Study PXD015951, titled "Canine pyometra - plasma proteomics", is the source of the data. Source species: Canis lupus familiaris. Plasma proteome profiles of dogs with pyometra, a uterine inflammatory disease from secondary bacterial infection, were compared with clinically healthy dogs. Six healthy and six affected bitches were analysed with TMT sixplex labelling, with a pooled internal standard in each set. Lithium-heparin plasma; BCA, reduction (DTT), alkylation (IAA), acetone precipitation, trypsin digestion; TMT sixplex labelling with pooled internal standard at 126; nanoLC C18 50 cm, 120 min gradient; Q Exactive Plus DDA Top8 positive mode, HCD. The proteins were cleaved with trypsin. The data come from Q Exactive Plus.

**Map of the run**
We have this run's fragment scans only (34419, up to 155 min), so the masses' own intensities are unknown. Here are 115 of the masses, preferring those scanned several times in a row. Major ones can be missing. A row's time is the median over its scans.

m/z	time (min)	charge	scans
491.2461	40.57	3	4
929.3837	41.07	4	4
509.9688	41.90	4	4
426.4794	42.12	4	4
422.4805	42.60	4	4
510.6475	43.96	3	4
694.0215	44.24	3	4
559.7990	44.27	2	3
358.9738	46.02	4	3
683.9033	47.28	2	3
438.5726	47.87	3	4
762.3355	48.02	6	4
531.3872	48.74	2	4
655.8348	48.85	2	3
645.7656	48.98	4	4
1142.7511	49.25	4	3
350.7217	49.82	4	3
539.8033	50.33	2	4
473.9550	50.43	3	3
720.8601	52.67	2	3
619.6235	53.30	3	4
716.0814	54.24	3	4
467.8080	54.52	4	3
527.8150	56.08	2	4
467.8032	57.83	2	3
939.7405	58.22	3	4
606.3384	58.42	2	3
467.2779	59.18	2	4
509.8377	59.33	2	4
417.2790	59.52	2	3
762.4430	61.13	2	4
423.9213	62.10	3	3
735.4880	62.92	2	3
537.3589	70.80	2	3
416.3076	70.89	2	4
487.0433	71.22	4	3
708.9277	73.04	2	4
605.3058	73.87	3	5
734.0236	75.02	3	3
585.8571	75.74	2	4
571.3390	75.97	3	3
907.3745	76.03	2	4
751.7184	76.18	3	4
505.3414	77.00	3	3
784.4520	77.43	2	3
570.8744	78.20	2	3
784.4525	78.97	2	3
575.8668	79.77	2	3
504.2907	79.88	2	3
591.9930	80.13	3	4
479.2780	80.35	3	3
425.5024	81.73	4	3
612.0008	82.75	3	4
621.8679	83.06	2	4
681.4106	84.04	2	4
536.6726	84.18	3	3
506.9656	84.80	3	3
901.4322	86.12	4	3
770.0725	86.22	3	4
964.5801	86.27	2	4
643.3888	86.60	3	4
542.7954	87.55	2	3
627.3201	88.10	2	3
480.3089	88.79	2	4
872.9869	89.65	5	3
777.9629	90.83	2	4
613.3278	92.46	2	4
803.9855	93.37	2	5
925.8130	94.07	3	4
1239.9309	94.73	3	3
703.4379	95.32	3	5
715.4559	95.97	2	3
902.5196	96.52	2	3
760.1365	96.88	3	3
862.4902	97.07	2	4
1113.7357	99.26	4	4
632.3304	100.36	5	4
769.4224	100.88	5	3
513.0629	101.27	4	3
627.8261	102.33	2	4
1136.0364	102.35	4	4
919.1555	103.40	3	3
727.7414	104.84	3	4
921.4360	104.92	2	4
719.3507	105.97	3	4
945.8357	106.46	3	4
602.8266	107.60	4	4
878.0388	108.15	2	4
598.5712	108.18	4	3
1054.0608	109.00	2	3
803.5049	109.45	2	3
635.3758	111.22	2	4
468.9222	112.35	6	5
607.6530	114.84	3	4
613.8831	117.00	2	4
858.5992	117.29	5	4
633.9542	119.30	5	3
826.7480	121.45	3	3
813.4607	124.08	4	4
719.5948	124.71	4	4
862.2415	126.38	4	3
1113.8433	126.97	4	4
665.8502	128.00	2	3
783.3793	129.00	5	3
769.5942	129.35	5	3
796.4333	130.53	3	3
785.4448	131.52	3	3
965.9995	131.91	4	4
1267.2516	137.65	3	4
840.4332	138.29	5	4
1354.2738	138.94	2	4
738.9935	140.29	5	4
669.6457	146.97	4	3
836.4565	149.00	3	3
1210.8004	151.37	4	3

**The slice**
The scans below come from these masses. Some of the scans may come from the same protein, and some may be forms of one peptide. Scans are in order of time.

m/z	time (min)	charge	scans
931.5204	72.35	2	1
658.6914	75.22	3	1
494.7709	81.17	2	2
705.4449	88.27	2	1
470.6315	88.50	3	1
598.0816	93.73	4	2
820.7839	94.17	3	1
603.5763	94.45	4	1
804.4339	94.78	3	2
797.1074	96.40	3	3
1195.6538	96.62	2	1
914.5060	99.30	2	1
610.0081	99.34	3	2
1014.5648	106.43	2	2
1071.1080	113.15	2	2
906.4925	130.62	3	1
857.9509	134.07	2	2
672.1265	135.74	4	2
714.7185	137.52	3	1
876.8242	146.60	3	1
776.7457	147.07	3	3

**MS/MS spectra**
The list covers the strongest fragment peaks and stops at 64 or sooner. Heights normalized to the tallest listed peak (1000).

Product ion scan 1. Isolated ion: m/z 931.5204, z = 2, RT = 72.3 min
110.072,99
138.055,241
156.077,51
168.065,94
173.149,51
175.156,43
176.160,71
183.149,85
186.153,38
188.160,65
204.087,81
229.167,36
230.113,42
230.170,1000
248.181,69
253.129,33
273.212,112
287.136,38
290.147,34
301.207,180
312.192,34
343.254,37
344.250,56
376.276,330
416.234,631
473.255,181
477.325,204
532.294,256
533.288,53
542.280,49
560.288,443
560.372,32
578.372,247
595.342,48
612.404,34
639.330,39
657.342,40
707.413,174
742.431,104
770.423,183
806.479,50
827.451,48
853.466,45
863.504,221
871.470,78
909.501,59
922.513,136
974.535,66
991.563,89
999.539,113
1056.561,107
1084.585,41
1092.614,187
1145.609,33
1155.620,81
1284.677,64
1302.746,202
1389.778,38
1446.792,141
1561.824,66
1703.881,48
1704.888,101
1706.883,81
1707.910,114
Shortlist:
- (tmt)-ADGSPITQGVETTK(tmt), high, 99%
Assignments: 230.113 [int TQ], 230.170 [cleaved tag], 273.212 [a1], 287.136 [int TQG], 301.207 [b1], 312.192 [int PIT], 376.276 [y1], 416.234 [b2], 473.255 [b3], 477.325 [y2], 532.294 [a4], 542.280 [b4-H2O], 560.288 [b4], 578.372 [y3], 639.330 [b5-H2O], 657.342 [b5], 707.413 [y4], 742.431 [a6], 770.423 [b6], 806.479 [y5], 853.466 [b7-H2O], 863.504 [y6], 871.470 [b7], 922.513 [precursor-H2O++], 974.535 [y7-NH3], 991.563 [y7], 999.539 [b8], 1056.561 [b9], 1092.614 [y8], 1155.620 [b10], 1284.677 [b11], 1302.746 [y10], 1389.778 [y11], 1446.792 [y12], 1561.824 [y13]

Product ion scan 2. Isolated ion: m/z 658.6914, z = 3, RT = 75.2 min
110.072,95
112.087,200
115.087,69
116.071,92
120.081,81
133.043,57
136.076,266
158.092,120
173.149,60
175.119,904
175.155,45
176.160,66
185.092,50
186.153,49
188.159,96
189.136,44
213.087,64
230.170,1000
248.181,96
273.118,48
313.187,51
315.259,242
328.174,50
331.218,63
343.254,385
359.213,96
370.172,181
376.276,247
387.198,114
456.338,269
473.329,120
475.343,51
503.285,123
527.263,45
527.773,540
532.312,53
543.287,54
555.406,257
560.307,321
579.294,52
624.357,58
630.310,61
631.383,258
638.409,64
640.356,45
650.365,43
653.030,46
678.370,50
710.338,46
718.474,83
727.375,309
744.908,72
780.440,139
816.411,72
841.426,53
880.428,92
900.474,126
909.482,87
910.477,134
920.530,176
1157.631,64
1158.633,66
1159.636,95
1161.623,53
Shortlist:
- (tmt)-LLVYSDGNRPSGVPDR, high, 99%
Assignments: 112.087 [imm(R-NH3)], 136.076 [imm(Y)], 158.092 [y1-NH3], 175.119 [y1], 185.092 [int PS], 213.087 [int PD], 230.170 [cleaved tag], 273.118 [y2-NH3], 315.259 [a1], 328.174 [int GNR], 343.254 [b1], 370.172 [y3-NH3], 387.198 [y3], 456.338 [b2], 527.773 [y10++], 543.287 [y5], 555.406 [b3], 624.357 [b9++], 710.338 [y13++], 718.474 [b4], 727.375 [y7], 744.908 [b12++], 816.411 [y15++], 900.474 [b15++], 920.530 [b6]

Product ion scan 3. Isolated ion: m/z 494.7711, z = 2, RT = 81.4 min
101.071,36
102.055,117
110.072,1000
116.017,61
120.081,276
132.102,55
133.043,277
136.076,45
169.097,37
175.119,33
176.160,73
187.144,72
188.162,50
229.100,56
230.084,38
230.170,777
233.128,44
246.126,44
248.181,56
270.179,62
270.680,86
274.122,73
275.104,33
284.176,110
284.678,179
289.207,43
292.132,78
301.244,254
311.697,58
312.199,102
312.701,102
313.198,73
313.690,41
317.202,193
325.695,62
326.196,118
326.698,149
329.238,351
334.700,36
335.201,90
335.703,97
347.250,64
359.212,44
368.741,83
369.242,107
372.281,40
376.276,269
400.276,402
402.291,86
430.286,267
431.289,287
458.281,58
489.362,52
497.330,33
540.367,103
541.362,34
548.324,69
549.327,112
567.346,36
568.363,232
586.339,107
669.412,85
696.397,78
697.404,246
Shortlist:
- (tmt)-VAPAEC(cam)L, medium, 80%
- something else, very low, 20%
Assignments: 102.055 [imm(E)], 132.102 [y1], 133.043 [imm(C(cam))], 230.170 [cleaved tag], 274.122 [y2-H2O], 292.132 [y2], 301.244 [a1], 329.238 [b1], 372.281 [a2], 400.276 [b2], 497.330 [b3], 540.367 [a4], 568.363 [b4], 669.412 [a5], 697.404 [b5]

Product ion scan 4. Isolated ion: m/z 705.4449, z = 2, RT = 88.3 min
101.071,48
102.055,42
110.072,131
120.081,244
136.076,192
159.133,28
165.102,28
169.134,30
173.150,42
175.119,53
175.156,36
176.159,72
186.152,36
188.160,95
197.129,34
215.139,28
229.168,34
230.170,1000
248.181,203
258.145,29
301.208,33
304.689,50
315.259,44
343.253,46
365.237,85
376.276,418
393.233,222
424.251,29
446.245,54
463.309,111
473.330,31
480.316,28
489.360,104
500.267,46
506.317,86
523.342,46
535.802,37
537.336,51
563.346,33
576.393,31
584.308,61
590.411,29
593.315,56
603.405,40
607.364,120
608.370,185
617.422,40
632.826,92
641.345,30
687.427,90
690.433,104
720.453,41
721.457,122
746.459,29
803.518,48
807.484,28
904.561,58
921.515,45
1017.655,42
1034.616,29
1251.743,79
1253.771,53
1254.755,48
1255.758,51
Shortlist:
- (tmt)-YLTISNIK(tmt), high, 99%
Assignments: 136.076 [imm(Y)], 230.170 [cleaved tag], 365.237 [a1], 376.276 [y1], 393.233 [b1], 489.360 [y2], 506.317 [b2], 603.405 [y3], 607.364 [b3], 690.433 [y4], 720.453 [b4], 803.518 [y5], 807.484 [b5], 904.561 [y6], 921.515 [b6], 1017.655 [y7], 1034.616 [b7]

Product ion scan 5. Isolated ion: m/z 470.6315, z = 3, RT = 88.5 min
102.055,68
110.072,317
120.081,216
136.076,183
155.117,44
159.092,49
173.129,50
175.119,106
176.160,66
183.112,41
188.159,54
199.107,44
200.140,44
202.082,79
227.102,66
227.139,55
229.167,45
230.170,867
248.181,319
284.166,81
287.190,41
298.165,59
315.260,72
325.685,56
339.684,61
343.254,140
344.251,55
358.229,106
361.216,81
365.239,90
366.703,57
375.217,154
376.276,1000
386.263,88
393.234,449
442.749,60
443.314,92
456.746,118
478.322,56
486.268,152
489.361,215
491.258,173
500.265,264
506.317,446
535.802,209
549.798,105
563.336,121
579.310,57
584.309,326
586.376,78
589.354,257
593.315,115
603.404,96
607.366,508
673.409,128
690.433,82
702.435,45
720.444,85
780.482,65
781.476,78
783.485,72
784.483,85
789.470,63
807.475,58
The same neutral mass as scan 4, in a different charge state and at about the same time. Recurring here: that scan's b2, b3, b4, b5, y1, y2, y3 and y4.
Shortlist:
- (tmt)-YLTISNIK(tmt), high, 99%
Assignments: 136.076 [imm(Y)], 202.082 [int SN], 230.170 [cleaved tag], 365.239 [a1], 376.276 [y1], 393.234 [b1], 478.322 [a2], 489.361 [y2], 506.317 [b2], 586.376 [y3-NH3], 589.354 [b3-H2O], 603.404 [y3], 607.366 [b3], 673.409 [y4-NH3], 690.433 [y4], 702.435 [b4-H2O], 720.444 [b4], 789.470 [b5-H2O], 807.475 [b5]

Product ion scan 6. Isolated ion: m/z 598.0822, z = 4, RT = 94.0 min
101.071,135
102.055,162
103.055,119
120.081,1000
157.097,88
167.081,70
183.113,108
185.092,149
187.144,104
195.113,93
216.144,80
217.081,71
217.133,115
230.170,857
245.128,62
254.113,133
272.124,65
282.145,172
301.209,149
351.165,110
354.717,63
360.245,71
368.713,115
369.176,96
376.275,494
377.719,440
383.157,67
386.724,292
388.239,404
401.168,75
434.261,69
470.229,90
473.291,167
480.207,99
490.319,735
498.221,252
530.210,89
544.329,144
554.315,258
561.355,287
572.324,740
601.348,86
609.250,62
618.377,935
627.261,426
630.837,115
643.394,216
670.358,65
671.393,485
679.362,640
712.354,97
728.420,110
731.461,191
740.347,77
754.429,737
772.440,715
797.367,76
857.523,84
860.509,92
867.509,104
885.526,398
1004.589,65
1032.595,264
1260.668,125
Shortlist:
- (tmt)-ASPSVTLFPPSSEELGANK(tmt), high, 99%
Assignments: 102.055 [imm(E)], 120.081 [imm(F)], 157.097 [int SP-CO], 167.081 [int SP-H2O], 185.092 [int SP], 195.113 [int PP], 217.081 [int SE], 217.133 [int FP-CO], 230.170 [cleaved tag], 245.128 [int FP], 254.113 [int SPS-H2O], 272.124 [int SPS], 282.145 [int PPS], 301.209 [b1], 360.245 [a2], 369.176 [int PPSS], 376.275 [y1], 388.239 [b2], 401.168 [int PSSE], 473.291 [y2-NH3], 490.319 [y2], 498.221 [int PPSSE], 530.210 [int PSSEE], 544.329 [y3-NH3], 554.315 [b4-H2O], 561.355 [y3], 572.324 [b4], 601.348 [y4-NH3], 618.377 [y4], 627.261 [int PPSSEE], 630.837 [y10++], 643.394 [a5], 670.358 [y11-H2O++], 671.393 [b5], 679.362 [y11++], 731.461 [y5], 754.429 [b6-H2O], 772.440 [b6], 860.509 [y6], 867.509 [b7-H2O], 885.526 [b7], 1032.595 [b8], 1260.668 [y10]

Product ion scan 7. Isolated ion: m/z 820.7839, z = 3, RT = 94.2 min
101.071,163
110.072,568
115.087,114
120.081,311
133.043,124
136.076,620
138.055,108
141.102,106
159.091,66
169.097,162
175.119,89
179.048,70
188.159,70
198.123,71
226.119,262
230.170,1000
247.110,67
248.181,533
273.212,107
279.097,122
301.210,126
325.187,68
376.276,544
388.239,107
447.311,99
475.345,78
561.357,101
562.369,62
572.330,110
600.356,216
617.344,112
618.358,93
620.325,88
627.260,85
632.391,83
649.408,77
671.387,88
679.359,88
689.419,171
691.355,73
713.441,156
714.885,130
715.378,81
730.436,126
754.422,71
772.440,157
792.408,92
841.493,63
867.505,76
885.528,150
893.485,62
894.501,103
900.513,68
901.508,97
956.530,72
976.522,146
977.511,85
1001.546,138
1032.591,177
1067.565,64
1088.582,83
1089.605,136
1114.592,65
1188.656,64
Compared with scan 6, this peptide measures about 71.03 Da heavier. The peaks in common include that scan's b1, b2, b4, b5, b6, b7 and b8. Moved by the same mass, divided by the ion's charge: scan 6's y1 to 447.311 (y2 here), y2 to 561.357 (y3 here), y3 to 632.391 (y4 here), y4 to 689.419 (y5 here), y11++ to 714.885 (y12++ here).
Shortlist:
- (tmt)-ASPSVTLFPPSSEELGANK(tmt)A, high, 99%
Assignments: 120.081 [imm(F)], 230.170 [cleaved tag], 273.212 [a1], 301.210 [b1], 388.239 [b2], 447.311 [y2], 561.357 [y3], 572.330 [b4], 627.260 [int PPSSEE], 632.391 [y4], 671.387 [b5], 689.419 [y5], 714.885 [y12++], 754.422 [b6-H2O], 772.440 [b6], 867.505 [b7-H2O], 885.528 [b7], 1032.591 [b8]

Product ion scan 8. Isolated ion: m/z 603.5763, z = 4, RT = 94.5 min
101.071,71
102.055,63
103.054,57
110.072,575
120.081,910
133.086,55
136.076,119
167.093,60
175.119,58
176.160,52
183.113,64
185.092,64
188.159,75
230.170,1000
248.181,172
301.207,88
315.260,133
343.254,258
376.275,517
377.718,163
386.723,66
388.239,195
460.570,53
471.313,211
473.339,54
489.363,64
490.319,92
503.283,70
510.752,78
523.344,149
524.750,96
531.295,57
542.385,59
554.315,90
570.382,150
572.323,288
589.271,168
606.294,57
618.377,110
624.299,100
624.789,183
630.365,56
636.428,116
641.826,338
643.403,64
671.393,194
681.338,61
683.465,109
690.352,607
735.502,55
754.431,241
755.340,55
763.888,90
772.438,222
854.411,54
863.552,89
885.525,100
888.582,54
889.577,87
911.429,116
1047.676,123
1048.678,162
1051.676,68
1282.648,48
Compared with scan 6, this peptide measures about 21.98 Da heavier. The peaks in common include that scan's b2, b4, b5, b6, b7, y1, y2 and y4. Shifted by that mass, divided by the ion's charge: scan 6's y10 to 1282.648, y10++ to 641.826, y11++ to 690.352.
Shortlist:
- (tmt)-ASPSVTLFPPSSEELGANK(tmt) with a sodium ion in place of a proton (+21.982 Da) (unlocalised), fairly high, 90%
Assignments: 102.055 [imm(E)], 120.081 [imm(F)], 185.092 [int SP], 230.170 [cleaved tag], 301.207 [b1], 376.275 [y1], 388.239 [b2], 490.319 [y2], 554.315 [b4-H2O], 572.323 [b4], 618.377 [y4], 641.826 [y10++], 671.393 [b5], 690.352 [y11++], 754.431 [b6-H2O], 763.888 [y12++], 772.438 [b6], 885.525 [b7], 1282.648 [y10]

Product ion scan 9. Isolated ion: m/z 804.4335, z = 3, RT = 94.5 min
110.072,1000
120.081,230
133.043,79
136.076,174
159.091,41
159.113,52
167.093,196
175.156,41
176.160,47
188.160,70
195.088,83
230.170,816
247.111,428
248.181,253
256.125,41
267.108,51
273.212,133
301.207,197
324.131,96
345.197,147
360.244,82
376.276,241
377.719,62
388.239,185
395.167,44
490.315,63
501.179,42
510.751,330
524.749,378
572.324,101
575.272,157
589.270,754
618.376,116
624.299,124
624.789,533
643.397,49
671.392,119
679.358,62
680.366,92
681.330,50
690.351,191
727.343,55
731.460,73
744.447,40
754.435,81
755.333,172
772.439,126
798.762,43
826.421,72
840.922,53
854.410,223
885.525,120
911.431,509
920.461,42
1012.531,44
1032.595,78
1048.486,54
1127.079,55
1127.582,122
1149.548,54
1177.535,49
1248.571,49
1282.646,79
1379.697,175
The same neutral mass as scan 8, in a different charge state and at about the same time. Recurring here: scan 8's b5, b6, b7, y1, y2, y4, y10 and y11++.
Shortlist:
- (tmt)-ASPSVTLFPPSSEELGANK(tmt) + a sodium ion in place of a proton (+21.982 Da) (site open), fairly high, 90%
Assignments: 120.081 [imm(F)], 230.170 [cleaved tag], 273.212 [a1], 301.207 [b1], 360.244 [a2], 376.276 [y1], 388.239 [b2], 490.315 [y2], 572.324 [b4], 618.376 [y4], 643.397 [a5], 671.392 [b5], 690.351 [y11++], 731.460 [y5], 744.447 [a6], 754.435 [b6-H2O], 772.439 [b6], 798.762 [precursor-NH3+++], 885.525 [b7], 1012.531 [y17++], 1032.595 [b8], 1282.646 [y10], 1379.697 [y11]

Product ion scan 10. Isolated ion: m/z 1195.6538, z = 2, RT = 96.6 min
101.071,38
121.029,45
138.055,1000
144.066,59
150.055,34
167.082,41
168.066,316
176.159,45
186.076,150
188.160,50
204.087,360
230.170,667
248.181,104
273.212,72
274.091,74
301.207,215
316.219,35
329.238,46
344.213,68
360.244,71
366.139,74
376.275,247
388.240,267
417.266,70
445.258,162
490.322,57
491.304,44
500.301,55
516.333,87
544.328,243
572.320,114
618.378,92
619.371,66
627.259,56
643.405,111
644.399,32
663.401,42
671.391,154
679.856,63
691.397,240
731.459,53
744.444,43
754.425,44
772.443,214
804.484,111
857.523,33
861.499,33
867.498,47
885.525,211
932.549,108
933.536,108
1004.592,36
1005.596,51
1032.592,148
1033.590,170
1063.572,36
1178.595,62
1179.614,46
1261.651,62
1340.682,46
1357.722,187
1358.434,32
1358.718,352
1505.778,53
Shortlist: no confident match

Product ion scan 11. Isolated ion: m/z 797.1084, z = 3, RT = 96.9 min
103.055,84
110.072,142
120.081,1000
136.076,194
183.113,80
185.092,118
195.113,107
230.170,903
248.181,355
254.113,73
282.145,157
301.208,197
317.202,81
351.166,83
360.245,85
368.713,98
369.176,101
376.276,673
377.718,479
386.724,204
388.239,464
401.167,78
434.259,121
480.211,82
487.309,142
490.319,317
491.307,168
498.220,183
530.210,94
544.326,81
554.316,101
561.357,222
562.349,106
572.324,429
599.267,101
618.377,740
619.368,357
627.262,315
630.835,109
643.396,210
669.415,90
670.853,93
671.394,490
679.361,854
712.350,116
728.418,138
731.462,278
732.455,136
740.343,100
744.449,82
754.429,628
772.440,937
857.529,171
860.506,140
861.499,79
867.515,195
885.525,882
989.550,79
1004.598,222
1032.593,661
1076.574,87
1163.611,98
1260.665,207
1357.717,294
The same neutral mass as scan 6, in a different charge state, but 3 min later. Recurring here: that scan's y2, y3, y4, y5, y6, y10, y10++ and y11++.
Shortlist:
- (tmt)-ASPSVTLFPPSSEELGANK(tmt), high, 99%
Assignments: 120.081 [imm(F)], 185.092 [int SP], 195.113 [int PP], 230.170 [cleaved tag], 282.145 [int PPS], 301.208 [b1], 360.245 [a2], 369.176 [int PPSS], 376.276 [y1], 388.239 [b2], 401.167 [int PSSE], 490.319 [y2], 498.220 [int PPSSE], 530.210 [int PSSEE], 544.326 [y3-NH3], 554.316 [b4-H2O], 561.357 [y3], 572.324 [b4], 618.377 [y4], 627.262 [int PPSSEE], 630.835 [y10++], 643.396 [a5], 670.853 [y11-NH3++], 671.394 [b5], 679.361 [y11++], 731.462 [y5], 744.449 [a6], 754.429 [b6-H2O], 772.440 [b6], 857.529 [a7], 860.506 [y6], 867.515 [b7-H2O], 885.525 [b7], 989.550 [y7], 1004.598 [a8], 1032.593 [b8], 1076.574 [y8], 1163.611 [y9], 1260.665 [y10], 1357.717 [y11]

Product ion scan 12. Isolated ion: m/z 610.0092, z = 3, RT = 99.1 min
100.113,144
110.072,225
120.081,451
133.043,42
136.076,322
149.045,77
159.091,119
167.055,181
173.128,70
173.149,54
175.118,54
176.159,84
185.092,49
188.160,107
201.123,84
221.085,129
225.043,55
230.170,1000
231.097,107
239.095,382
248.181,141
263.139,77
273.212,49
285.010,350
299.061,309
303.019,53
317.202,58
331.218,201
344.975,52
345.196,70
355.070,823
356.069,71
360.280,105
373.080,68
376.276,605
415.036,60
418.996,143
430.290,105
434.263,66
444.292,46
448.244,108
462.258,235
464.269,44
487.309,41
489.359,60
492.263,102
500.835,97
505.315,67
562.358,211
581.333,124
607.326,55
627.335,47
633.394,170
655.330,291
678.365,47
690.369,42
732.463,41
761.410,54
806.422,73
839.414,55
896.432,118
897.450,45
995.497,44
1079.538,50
Shortlist:
- (tmt)-DFYPSGVTVAWK(tmt), high, 99%
Assignments: 120.081 [imm(F)], 136.076 [imm(Y)], 159.091 [imm(W)], 230.170 [cleaved tag], 317.202 [y3++], 345.196 [b1], 376.276 [y1], 464.269 [a2], 492.263 [b2], 562.358 [y2], 627.335 [a3], 633.394 [y3], 655.330 [b3], 732.463 [y4], 839.414 [b5], 896.432 [b6], 995.497 [b7]

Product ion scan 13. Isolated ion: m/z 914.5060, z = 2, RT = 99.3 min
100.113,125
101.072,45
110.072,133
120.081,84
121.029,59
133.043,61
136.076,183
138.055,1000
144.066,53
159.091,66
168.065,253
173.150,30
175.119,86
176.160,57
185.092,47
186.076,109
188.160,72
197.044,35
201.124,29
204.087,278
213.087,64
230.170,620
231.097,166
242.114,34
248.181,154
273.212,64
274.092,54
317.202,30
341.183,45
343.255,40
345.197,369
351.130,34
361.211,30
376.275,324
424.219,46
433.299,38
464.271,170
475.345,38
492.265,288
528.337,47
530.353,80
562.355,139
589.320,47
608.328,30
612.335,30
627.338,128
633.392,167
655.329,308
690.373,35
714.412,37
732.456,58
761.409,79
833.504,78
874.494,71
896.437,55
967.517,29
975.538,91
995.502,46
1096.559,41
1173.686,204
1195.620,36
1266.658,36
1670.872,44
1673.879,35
Same neutral mass as scan 12, in a different charge state and at about the same time. Shared peaks include that scan's b2, b3, b6, b7, y1, y2, y3 and y4.
Shortlist:
- (tmt)-DFYPSGVTVAWK(tmt), high, 99%
Assignments: 120.081 [imm(F)], 136.076 [imm(Y)], 159.091 [imm(W)], 230.170 [cleaved tag], 242.114 [int PSG], 317.202 [a1], 341.183 [int PSGV], 345.197 [b1], 376.275 [y1], 464.271 [a2], 492.265 [b2], 562.355 [y2], 627.338 [a3], 633.392 [y3], 655.329 [b3], 732.456 [y4], 833.504 [y5], 896.437 [b6], 995.502 [b7], 1096.559 [b8], 1173.686 [y9], 1195.620 [b9], 1266.658 [b10]

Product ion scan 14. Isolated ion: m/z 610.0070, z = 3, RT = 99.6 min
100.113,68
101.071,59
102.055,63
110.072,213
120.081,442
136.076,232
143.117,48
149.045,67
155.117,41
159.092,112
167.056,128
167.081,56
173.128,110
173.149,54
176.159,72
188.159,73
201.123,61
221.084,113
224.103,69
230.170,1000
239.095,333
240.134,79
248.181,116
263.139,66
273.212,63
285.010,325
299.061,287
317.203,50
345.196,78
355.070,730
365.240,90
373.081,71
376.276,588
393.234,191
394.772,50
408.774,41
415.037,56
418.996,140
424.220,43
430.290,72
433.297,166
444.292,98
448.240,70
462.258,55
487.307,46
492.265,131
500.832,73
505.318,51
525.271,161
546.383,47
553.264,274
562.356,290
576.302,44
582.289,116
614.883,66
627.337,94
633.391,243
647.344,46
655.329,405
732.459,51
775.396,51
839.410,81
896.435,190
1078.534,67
Same neutral mass as scan 13, at another charge and at about the same time. The peaks in common include that scan's b1, b2, b3, b6, y1, y2, y3 and y4.
Shortlist:
- (tmt)-DFYPSGVTVAWK(tmt), high, 99%
Assignments: 120.081 [imm(F)], 136.076 [imm(Y)], 159.092 [imm(W)], 230.170 [cleaved tag], 317.203 [y3++], 345.196 [b1], 376.276 [y1], 492.265 [b2], 562.356 [y2], 627.337 [a3], 633.391 [y3], 655.329 [b3], 732.459 [y4], 839.410 [b5], 896.435 [b6], 1078.534 [b8-H2O]

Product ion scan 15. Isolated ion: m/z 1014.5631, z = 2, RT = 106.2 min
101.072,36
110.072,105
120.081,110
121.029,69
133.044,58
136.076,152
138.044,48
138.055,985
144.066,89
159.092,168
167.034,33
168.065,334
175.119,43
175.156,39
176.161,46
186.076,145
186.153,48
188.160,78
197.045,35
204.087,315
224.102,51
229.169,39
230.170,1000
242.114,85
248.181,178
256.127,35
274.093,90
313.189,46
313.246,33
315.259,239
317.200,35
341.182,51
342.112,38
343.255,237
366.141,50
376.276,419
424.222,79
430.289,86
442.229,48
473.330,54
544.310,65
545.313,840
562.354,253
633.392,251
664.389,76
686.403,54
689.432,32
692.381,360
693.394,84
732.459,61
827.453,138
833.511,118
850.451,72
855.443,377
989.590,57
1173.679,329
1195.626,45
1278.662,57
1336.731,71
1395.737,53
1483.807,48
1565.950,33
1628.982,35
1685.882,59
Relative to scan 12, this peptide measures about 200.11 Da heavier. Shared peaks include scan 12's y1, y2, y3 and y4. Shifted by that mass: scan 12's b1 to 545.313 (b3 here), b2 to 692.381 (b4 here), b3 to 855.443 (b5 here), b7 to 1195.626 (b9 here).
Shortlist:
- (tmt)-ISDFYPSGVTVAWK(tmt), high, 99%
Assignments: 120.081 [imm(F)], 136.076 [imm(Y)], 159.092 [imm(W)], 224.102 [int PSG-H2O], 230.170 [cleaved tag], 242.114 [int PSG], 315.259 [a1], 341.182 [int PSGV], 343.255 [b1], 376.276 [y1], 430.289 [b2], 442.229 [int PSGVT], 545.313 [b3], 562.354 [y2], 633.392 [y3], 664.389 [a4], 692.381 [b4], 732.459 [y4], 827.453 [a5], 833.511 [y5], 855.443 [b5], 989.590 [y7], 1173.679 [y9], 1195.626 [b9], 1278.662 [b10-H2O], 1336.731 [y10], 1395.737 [b11], 1483.807 [y11], 1685.882 [y13]

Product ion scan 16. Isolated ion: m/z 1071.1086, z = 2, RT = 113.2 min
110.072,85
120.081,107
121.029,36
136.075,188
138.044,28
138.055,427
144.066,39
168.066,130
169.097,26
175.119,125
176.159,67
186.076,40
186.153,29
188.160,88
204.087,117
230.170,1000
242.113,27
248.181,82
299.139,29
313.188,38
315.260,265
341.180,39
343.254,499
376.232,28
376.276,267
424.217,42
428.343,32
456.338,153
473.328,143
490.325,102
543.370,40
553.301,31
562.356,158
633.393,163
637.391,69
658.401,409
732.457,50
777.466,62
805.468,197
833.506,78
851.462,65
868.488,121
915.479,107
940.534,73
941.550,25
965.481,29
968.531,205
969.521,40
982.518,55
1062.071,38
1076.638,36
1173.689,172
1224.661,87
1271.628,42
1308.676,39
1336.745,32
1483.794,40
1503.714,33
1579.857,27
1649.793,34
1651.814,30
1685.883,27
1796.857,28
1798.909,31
Compared with scan 15, this peptide measures about 113.09 Da heavier. Shared peaks include that scan's y1, y2, y3, y4, y5, y9, y10 and y13. Moved by the same mass: scan 15's b2 to 543.370 (b3 here), b3 to 658.401 (b4 here), b4 to 805.468 (b5 here), b5 to 968.531 (b6 here).
Shortlist:
- (tmt)-LISDFYPSGVTVAWK(tmt), high, 99%
Assignments: 120.081 [imm(F)], 136.075 [imm(Y)], 230.170 [cleaved tag], 242.113 [int PSG], 315.260 [a1], 341.180 [int PSGV], 343.254 [b1], 376.276 [y1], 428.343 [a2], 456.338 [b2], 543.370 [b3], 562.356 [y2], 633.393 [y3], 658.401 [b4], 732.457 [y4], 777.466 [a5], 805.468 [b5], 833.506 [y5], 940.534 [a6], 968.531 [b6], 1076.638 [y8], 1173.689 [y9], 1336.745 [y10], 1579.857 [b13], 1685.883 [y13]

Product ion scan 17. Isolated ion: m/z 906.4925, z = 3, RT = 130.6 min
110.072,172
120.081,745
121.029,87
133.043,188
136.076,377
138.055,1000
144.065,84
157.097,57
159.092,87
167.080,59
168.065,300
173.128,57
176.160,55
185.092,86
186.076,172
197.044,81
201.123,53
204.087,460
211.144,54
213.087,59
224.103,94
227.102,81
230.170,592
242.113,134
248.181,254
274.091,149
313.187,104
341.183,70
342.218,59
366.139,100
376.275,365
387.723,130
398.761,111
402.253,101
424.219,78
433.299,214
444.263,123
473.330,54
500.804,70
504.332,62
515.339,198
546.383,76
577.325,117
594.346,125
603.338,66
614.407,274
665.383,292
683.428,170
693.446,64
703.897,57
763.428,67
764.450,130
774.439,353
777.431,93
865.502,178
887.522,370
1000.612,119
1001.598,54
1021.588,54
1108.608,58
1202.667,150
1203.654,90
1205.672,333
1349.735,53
Shortlist:
- (tmt)-ATLVC(cam)LISDFYPSGVTVAW(diox)K(tmt), fairly high, 90%
Assignments: 120.081 [imm(F)], 133.043 [imm(C(cam))], 136.076 [imm(Y)], 157.097 [int GV], 159.092 [imm(W)], 167.080 [int PS-H2O], 173.128 [int IS-CO], 185.092 [int PS], 201.123 [int IS], 224.103 [int PSG-H2O], 230.170 [cleaved tag], 242.113 [int PSG], 341.183 [int PSGV], 376.275 [y1], 402.253 [b2], 515.339 [b3], 594.346 [y2], 603.338 [y9++], 614.407 [b4], 665.383 [y3], 764.450 [y4], 774.439 [b5], 865.502 [y5], 887.522 [b6], 1000.612 [b7], 1021.588 [y7], 1202.667 [b9], 1205.672 [y9], 1349.735 [b10]

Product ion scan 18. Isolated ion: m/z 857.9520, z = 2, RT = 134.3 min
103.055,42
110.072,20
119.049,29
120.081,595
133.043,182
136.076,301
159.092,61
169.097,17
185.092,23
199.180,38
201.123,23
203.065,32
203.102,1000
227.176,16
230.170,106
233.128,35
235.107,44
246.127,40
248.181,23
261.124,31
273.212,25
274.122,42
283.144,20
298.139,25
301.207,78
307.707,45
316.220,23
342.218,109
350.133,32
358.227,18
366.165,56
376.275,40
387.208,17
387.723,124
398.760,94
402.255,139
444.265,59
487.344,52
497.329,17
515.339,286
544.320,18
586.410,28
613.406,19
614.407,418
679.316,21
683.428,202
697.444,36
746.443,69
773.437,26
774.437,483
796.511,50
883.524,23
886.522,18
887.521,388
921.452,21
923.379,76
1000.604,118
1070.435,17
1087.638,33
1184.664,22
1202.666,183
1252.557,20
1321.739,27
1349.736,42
Against scan 17, this peptide measures about 1002.57 Da lighter. Recurring here: scan 17's b2, b3, b4, b5, b6, b7, b9 and b10. Shifted by that mass: scan 17's y9 to 203.102 (y2 here).
Shortlist:
- (tmt)-ATLVC(cam)LISDFYPS, high, 99%
Assignments: 120.081 [imm(F)], 133.043 [imm(C(cam))], 136.076 [imm(Y)], 185.092 [y2-H2O], 199.180 [int LI-CO], 201.123 [int IS], 203.065 [int SD], 203.102 [y2], 227.176 [int LI], 230.170 [cleaved tag], 233.128 [int YP-CO], 246.127 [int C(cam)L-CO], 261.124 [int YP], 273.212 [a1], 274.122 [int C(cam)L], 301.207 [b1], 350.133 [int SDF], 366.165 [y3], 387.208 [int C(cam)LI], 402.255 [b2], 487.344 [a3], 497.329 [b3-H2O], 515.339 [b3], 586.410 [a4], 614.407 [b4], 746.443 [a5], 774.437 [b5], 887.521 [b6], 1000.604 [b7], 1087.638 [b8], 1184.664 [b9-H2O], 1202.666 [b9], 1321.739 [a10], 1349.736 [b10]

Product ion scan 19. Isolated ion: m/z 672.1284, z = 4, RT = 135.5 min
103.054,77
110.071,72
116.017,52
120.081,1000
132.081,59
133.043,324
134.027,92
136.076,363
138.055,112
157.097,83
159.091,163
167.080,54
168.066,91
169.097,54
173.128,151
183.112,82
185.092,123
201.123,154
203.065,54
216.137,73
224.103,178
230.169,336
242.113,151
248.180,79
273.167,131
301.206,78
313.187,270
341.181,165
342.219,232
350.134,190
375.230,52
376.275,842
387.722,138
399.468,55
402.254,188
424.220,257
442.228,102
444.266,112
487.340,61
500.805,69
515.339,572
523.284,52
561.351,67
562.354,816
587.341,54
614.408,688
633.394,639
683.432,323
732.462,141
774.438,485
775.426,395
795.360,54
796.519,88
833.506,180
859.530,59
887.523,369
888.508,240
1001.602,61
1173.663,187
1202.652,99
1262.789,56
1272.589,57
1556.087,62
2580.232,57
Against scan 17, the neutral mass is about 31.97 Da lighter. The peaks in common include scan 17's b2, b3, b4, b5, b6, b9 and y1. Shifted by that mass, divided by the ion's charge: scan 17's y4 to 732.462, y9++ to 587.341.
Shortlist:
- (tmt)-ATLVC(cam)LISDFYPSGVTVAWK(tmt), high, 99%
Assignments: 120.081 [imm(F)], 133.043 [imm(C(cam))], 136.076 [imm(Y)], 157.097 [int GV], 159.091 [imm(W)], 167.080 [int PS-H2O], 173.128 [int IS-CO], 183.112 [int IS-H2O], 185.092 [int PS], 201.123 [int IS], 203.065 [int SD], 224.103 [int PSG-H2O], 230.169 [cleaved tag], 242.113 [int PSG], 273.167 [y2-NH3++], 301.206 [b1], 341.181 [int PSGV], 350.134 [int SDF], 376.275 [y1], 402.254 [b2], 442.228 [int PSGVT], 487.340 [a3], 515.339 [b3], 562.354 [y2], 587.341 [y9++], 614.408 [b4], 633.394 [y3], 732.462 [y4], 774.438 [b5], 833.506 [y5], 859.530 [a6], 887.523 [b6], 1202.652 [b9]

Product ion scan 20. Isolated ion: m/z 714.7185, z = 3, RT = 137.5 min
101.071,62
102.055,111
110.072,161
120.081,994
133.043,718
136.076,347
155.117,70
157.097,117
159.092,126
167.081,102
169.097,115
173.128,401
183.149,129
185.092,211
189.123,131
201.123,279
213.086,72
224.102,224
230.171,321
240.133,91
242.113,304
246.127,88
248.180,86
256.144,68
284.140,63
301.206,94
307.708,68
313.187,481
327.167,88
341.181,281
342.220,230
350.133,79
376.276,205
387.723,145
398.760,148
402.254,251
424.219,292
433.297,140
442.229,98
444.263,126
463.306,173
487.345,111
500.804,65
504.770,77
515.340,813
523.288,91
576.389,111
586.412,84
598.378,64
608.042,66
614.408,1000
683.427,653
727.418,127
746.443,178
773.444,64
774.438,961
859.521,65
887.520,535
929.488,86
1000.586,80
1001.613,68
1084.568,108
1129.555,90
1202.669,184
Relative to scan 18, this peptide measures about 427.24 Da heavier. The peaks in common include scan 18's b1, b2, b3, b4, b5, b6 and b9.
Shortlist:
- (tmt)-ATLVC(cam)LISDFYPSGVTVA, fairly high, 90%
Assignments: 120.081 [imm(F)], 133.043 [imm(C(cam))], 136.076 [imm(Y)], 189.123 [y2], 224.102 [int PSG-H2O], 230.171 [cleaved tag], 242.113 [int PSG], 301.206 [b1], 341.181 [int PSGV], 350.133 [int SDF], 402.254 [b2], 442.229 [int PSGVT], 487.345 [a3], 515.340 [b3], 586.412 [a4], 614.408 [b4], 746.443 [a5], 774.438 [b5], 859.521 [a6], 887.520 [b6], 1202.669 [b9]

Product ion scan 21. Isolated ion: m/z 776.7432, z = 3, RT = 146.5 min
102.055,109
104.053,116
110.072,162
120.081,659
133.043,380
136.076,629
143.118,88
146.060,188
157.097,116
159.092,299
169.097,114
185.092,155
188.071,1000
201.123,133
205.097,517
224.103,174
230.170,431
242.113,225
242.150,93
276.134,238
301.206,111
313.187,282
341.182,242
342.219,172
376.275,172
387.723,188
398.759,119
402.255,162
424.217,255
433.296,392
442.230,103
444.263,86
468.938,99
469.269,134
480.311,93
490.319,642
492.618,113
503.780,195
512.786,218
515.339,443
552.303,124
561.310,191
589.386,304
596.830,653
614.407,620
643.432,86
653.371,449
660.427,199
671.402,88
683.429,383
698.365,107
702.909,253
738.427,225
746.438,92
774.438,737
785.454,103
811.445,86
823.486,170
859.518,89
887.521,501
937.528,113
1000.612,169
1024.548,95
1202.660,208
Against scan 20, this peptide measures about 186.07 Da heavier. The peaks in common include that scan's b1, b2, b3, b4, b5, b6 and b9.
Shortlist:
- (tmt)-ATLVC(cam)LISDFYPSGVTVAW, high, 99%
Assignments: 120.081 [imm(F)], 133.043 [imm(C(cam))], 136.076 [imm(Y)], 159.092 [imm(W)], 205.097 [y1], 224.103 [int PSG-H2O], 230.170 [cleaved tag], 242.113 [int PSG], 276.134 [y2], 301.206 [b1], 341.182 [int PSGV], 402.255 [b2], 442.230 [int PSGVT], 515.339 [b3], 614.407 [b4], 774.438 [b5], 887.521 [b6], 1000.612 [b7], 1202.660 [b9]

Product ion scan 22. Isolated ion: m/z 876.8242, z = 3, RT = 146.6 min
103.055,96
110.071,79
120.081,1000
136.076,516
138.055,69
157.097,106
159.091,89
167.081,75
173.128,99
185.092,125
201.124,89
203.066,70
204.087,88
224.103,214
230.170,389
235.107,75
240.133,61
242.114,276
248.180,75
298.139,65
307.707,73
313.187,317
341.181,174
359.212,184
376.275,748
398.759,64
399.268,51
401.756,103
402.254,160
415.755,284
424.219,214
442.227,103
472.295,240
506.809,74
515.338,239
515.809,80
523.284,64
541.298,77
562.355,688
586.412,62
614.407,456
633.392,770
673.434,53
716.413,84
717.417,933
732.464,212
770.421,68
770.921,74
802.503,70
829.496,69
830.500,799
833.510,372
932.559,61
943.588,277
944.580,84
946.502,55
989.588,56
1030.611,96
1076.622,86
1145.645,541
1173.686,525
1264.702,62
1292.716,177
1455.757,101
Relative to scan 19, this peptide measures about 57.03 Da lighter. Recurring here: that scan's b2, b3, b4, y1, y2, y3, y4 and y5. Moved by the same mass: scan 19's b5 to 717.417, b6 to 830.500.
Shortlist:
- (tmt)-ATLVCLISDFYPSGVTVAWK(tmt), high, 99%
Assignments: 120.081 [imm(F)], 136.076 [imm(Y)], 157.097 [int GV], 159.091 [imm(W)], 167.081 [int PS-H2O], 173.128 [int IS-CO], 185.092 [int PS], 201.124 [int IS], 203.066 [int SD], 224.103 [int PSG-H2O], 230.170 [cleaved tag], 242.114 [int PSG], 341.181 [int PSGV], 376.275 [y1], 402.254 [b2], 442.227 [int PSGVT], 515.338 [b3], 541.298 [int PSGVTV], 562.355 [y2], 586.412 [a4], 614.407 [b4], 633.392 [y3], 717.417 [b5], 732.464 [y4], 802.503 [a6], 830.500 [b6], 833.510 [y5], 932.559 [y6], 943.588 [b7], 989.588 [y7], 1030.611 [b8], 1076.622 [y8], 1145.645 [b9], 1173.686 [y9], 1292.716 [b10], 1455.757 [b11]

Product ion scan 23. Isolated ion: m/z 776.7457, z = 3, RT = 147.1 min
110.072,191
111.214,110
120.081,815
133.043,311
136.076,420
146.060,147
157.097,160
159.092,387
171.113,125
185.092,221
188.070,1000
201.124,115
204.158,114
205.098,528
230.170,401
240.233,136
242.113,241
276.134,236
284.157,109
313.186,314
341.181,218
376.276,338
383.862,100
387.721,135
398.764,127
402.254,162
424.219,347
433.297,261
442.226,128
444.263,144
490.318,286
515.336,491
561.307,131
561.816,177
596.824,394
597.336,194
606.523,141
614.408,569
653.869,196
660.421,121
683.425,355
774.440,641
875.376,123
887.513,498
Same precursor as scan 21. The peaks in common include scan 21's b2, b3, b4, b5, b6, y1 and y2.
Shortlist:
- (tmt)-ATLVC(cam)LISDFYPSGVTVAW, fairly high, 90%
Assignments: 120.081 [imm(F)], 133.043 [imm(C(cam))], 136.076 [imm(Y)], 159.092 [imm(W)], 205.098 [y1], 230.170 [cleaved tag], 242.113 [int PSG], 276.134 [y2], 341.181 [int PSGV], 402.254 [b2], 442.226 [int PSGVT], 515.336 [b3], 614.408 [b4], 774.440 [b5], 887.513 [b6]

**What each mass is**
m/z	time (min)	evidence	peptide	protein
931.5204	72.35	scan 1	(tmt)-ADGSPITQGVETTK(tmt)	a variant or close relative of Ig-like domain-containing protein (A0A8C0P0U2)
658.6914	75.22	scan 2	(tmt)-LLVYSDGNRPSGVPDR	a variant or close relative of Ig-like domain-containing protein (A0A8C0P0U2)
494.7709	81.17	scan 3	(tmt)-VAPAEC(cam)L (uncertain)	a variant or close relative of Ig-like domain-containing protein (A0A8C0P0U2), if the peptide is right
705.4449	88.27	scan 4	(tmt)-YLTISNIK(tmt)	a variant or close relative of Ig-like domain-containing protein (A0A8C0P0U2)
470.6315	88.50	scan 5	(tmt)-YLTISNIK(tmt)	a variant or close relative of Ig-like domain-containing protein (A0A8C0P0U2)
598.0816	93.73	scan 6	(tmt)-ASPSVTLFPPSSEELGANK(tmt)	Ig-like domain-containing protein (A0A8C0P0U2)
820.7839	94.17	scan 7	(tmt)-ASPSVTLFPPSSEELGANK(tmt)A	Ig-like domain-containing protein (A0A8C0P0U2)
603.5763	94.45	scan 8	(tmt)-ASPSVTLFPPSSEELGANK(tmt), carrying a sodium ion in place of a proton (+21.982 Da) at an undetermined site	Ig-like domain-containing protein (A0A8C0P0U2)
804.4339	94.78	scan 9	(tmt)-ASPSVTLFPPSSEELGANK(tmt) and a sodium ion in place of a proton (+21.982 Da), position not fixed by the fragments	Ig-like domain-containing protein (A0A8C0P0U2)
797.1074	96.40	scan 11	(tmt)-ASPSVTLFPPSSEELGANK(tmt)	Ig-like domain-containing protein (A0A8C0P0U2)
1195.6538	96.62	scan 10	unassigned	-
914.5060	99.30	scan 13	(tmt)-DFYPSGVTVAWK(tmt)	Ig-like domain-containing protein (A0A8C0P0U2)
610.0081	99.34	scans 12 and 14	(tmt)-DFYPSGVTVAWK(tmt)	Ig-like domain-containing protein (A0A8C0P0U2)
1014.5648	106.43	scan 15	(tmt)-ISDFYPSGVTVAWK(tmt)	Ig-like domain-containing protein (A0A8C0P0U2)
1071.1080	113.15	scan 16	(tmt)-LISDFYPSGVTVAWK(tmt)	Ig-like domain-containing protein (A0A8C0P0U2)
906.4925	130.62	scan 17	(tmt)-ATLVC(cam)LISDFYPSGVTVAW(diox)K(tmt)	Ig-like domain-containing protein (A0A8C0P0U2)
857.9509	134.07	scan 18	(tmt)-ATLVC(cam)LISDFYPS	Ig-like domain-containing protein (A0A8C0P0U2)
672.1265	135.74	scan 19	(tmt)-ATLVC(cam)LISDFYPSGVTVAWK(tmt)	Ig-like domain-containing protein (A0A8C0P0U2)
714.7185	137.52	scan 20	(tmt)-ATLVC(cam)LISDFYPSGVTVA	Ig-like domain-containing protein (A0A8C0P0U2)
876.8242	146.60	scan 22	(tmt)-ATLVCLISDFYPSGVTVAWK(tmt)	Ig-like domain-containing protein (A0A8C0P0U2)
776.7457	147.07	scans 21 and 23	(tmt)-ATLVC(cam)LISDFYPSGVTVAW	Ig-like domain-containing protein (A0A8C0P0U2)

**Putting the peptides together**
- Scans 1, 2, 4, 5, 6, 7, 8, 9, 11, 12, 13, 14, 15, 16, 17, 18, 19, 20, 21, 22 and 23: 12 peptides of Ig-like domain-containing protein (A0A8C0P0U2) or of its close relatives. Scan 3 may belong here too.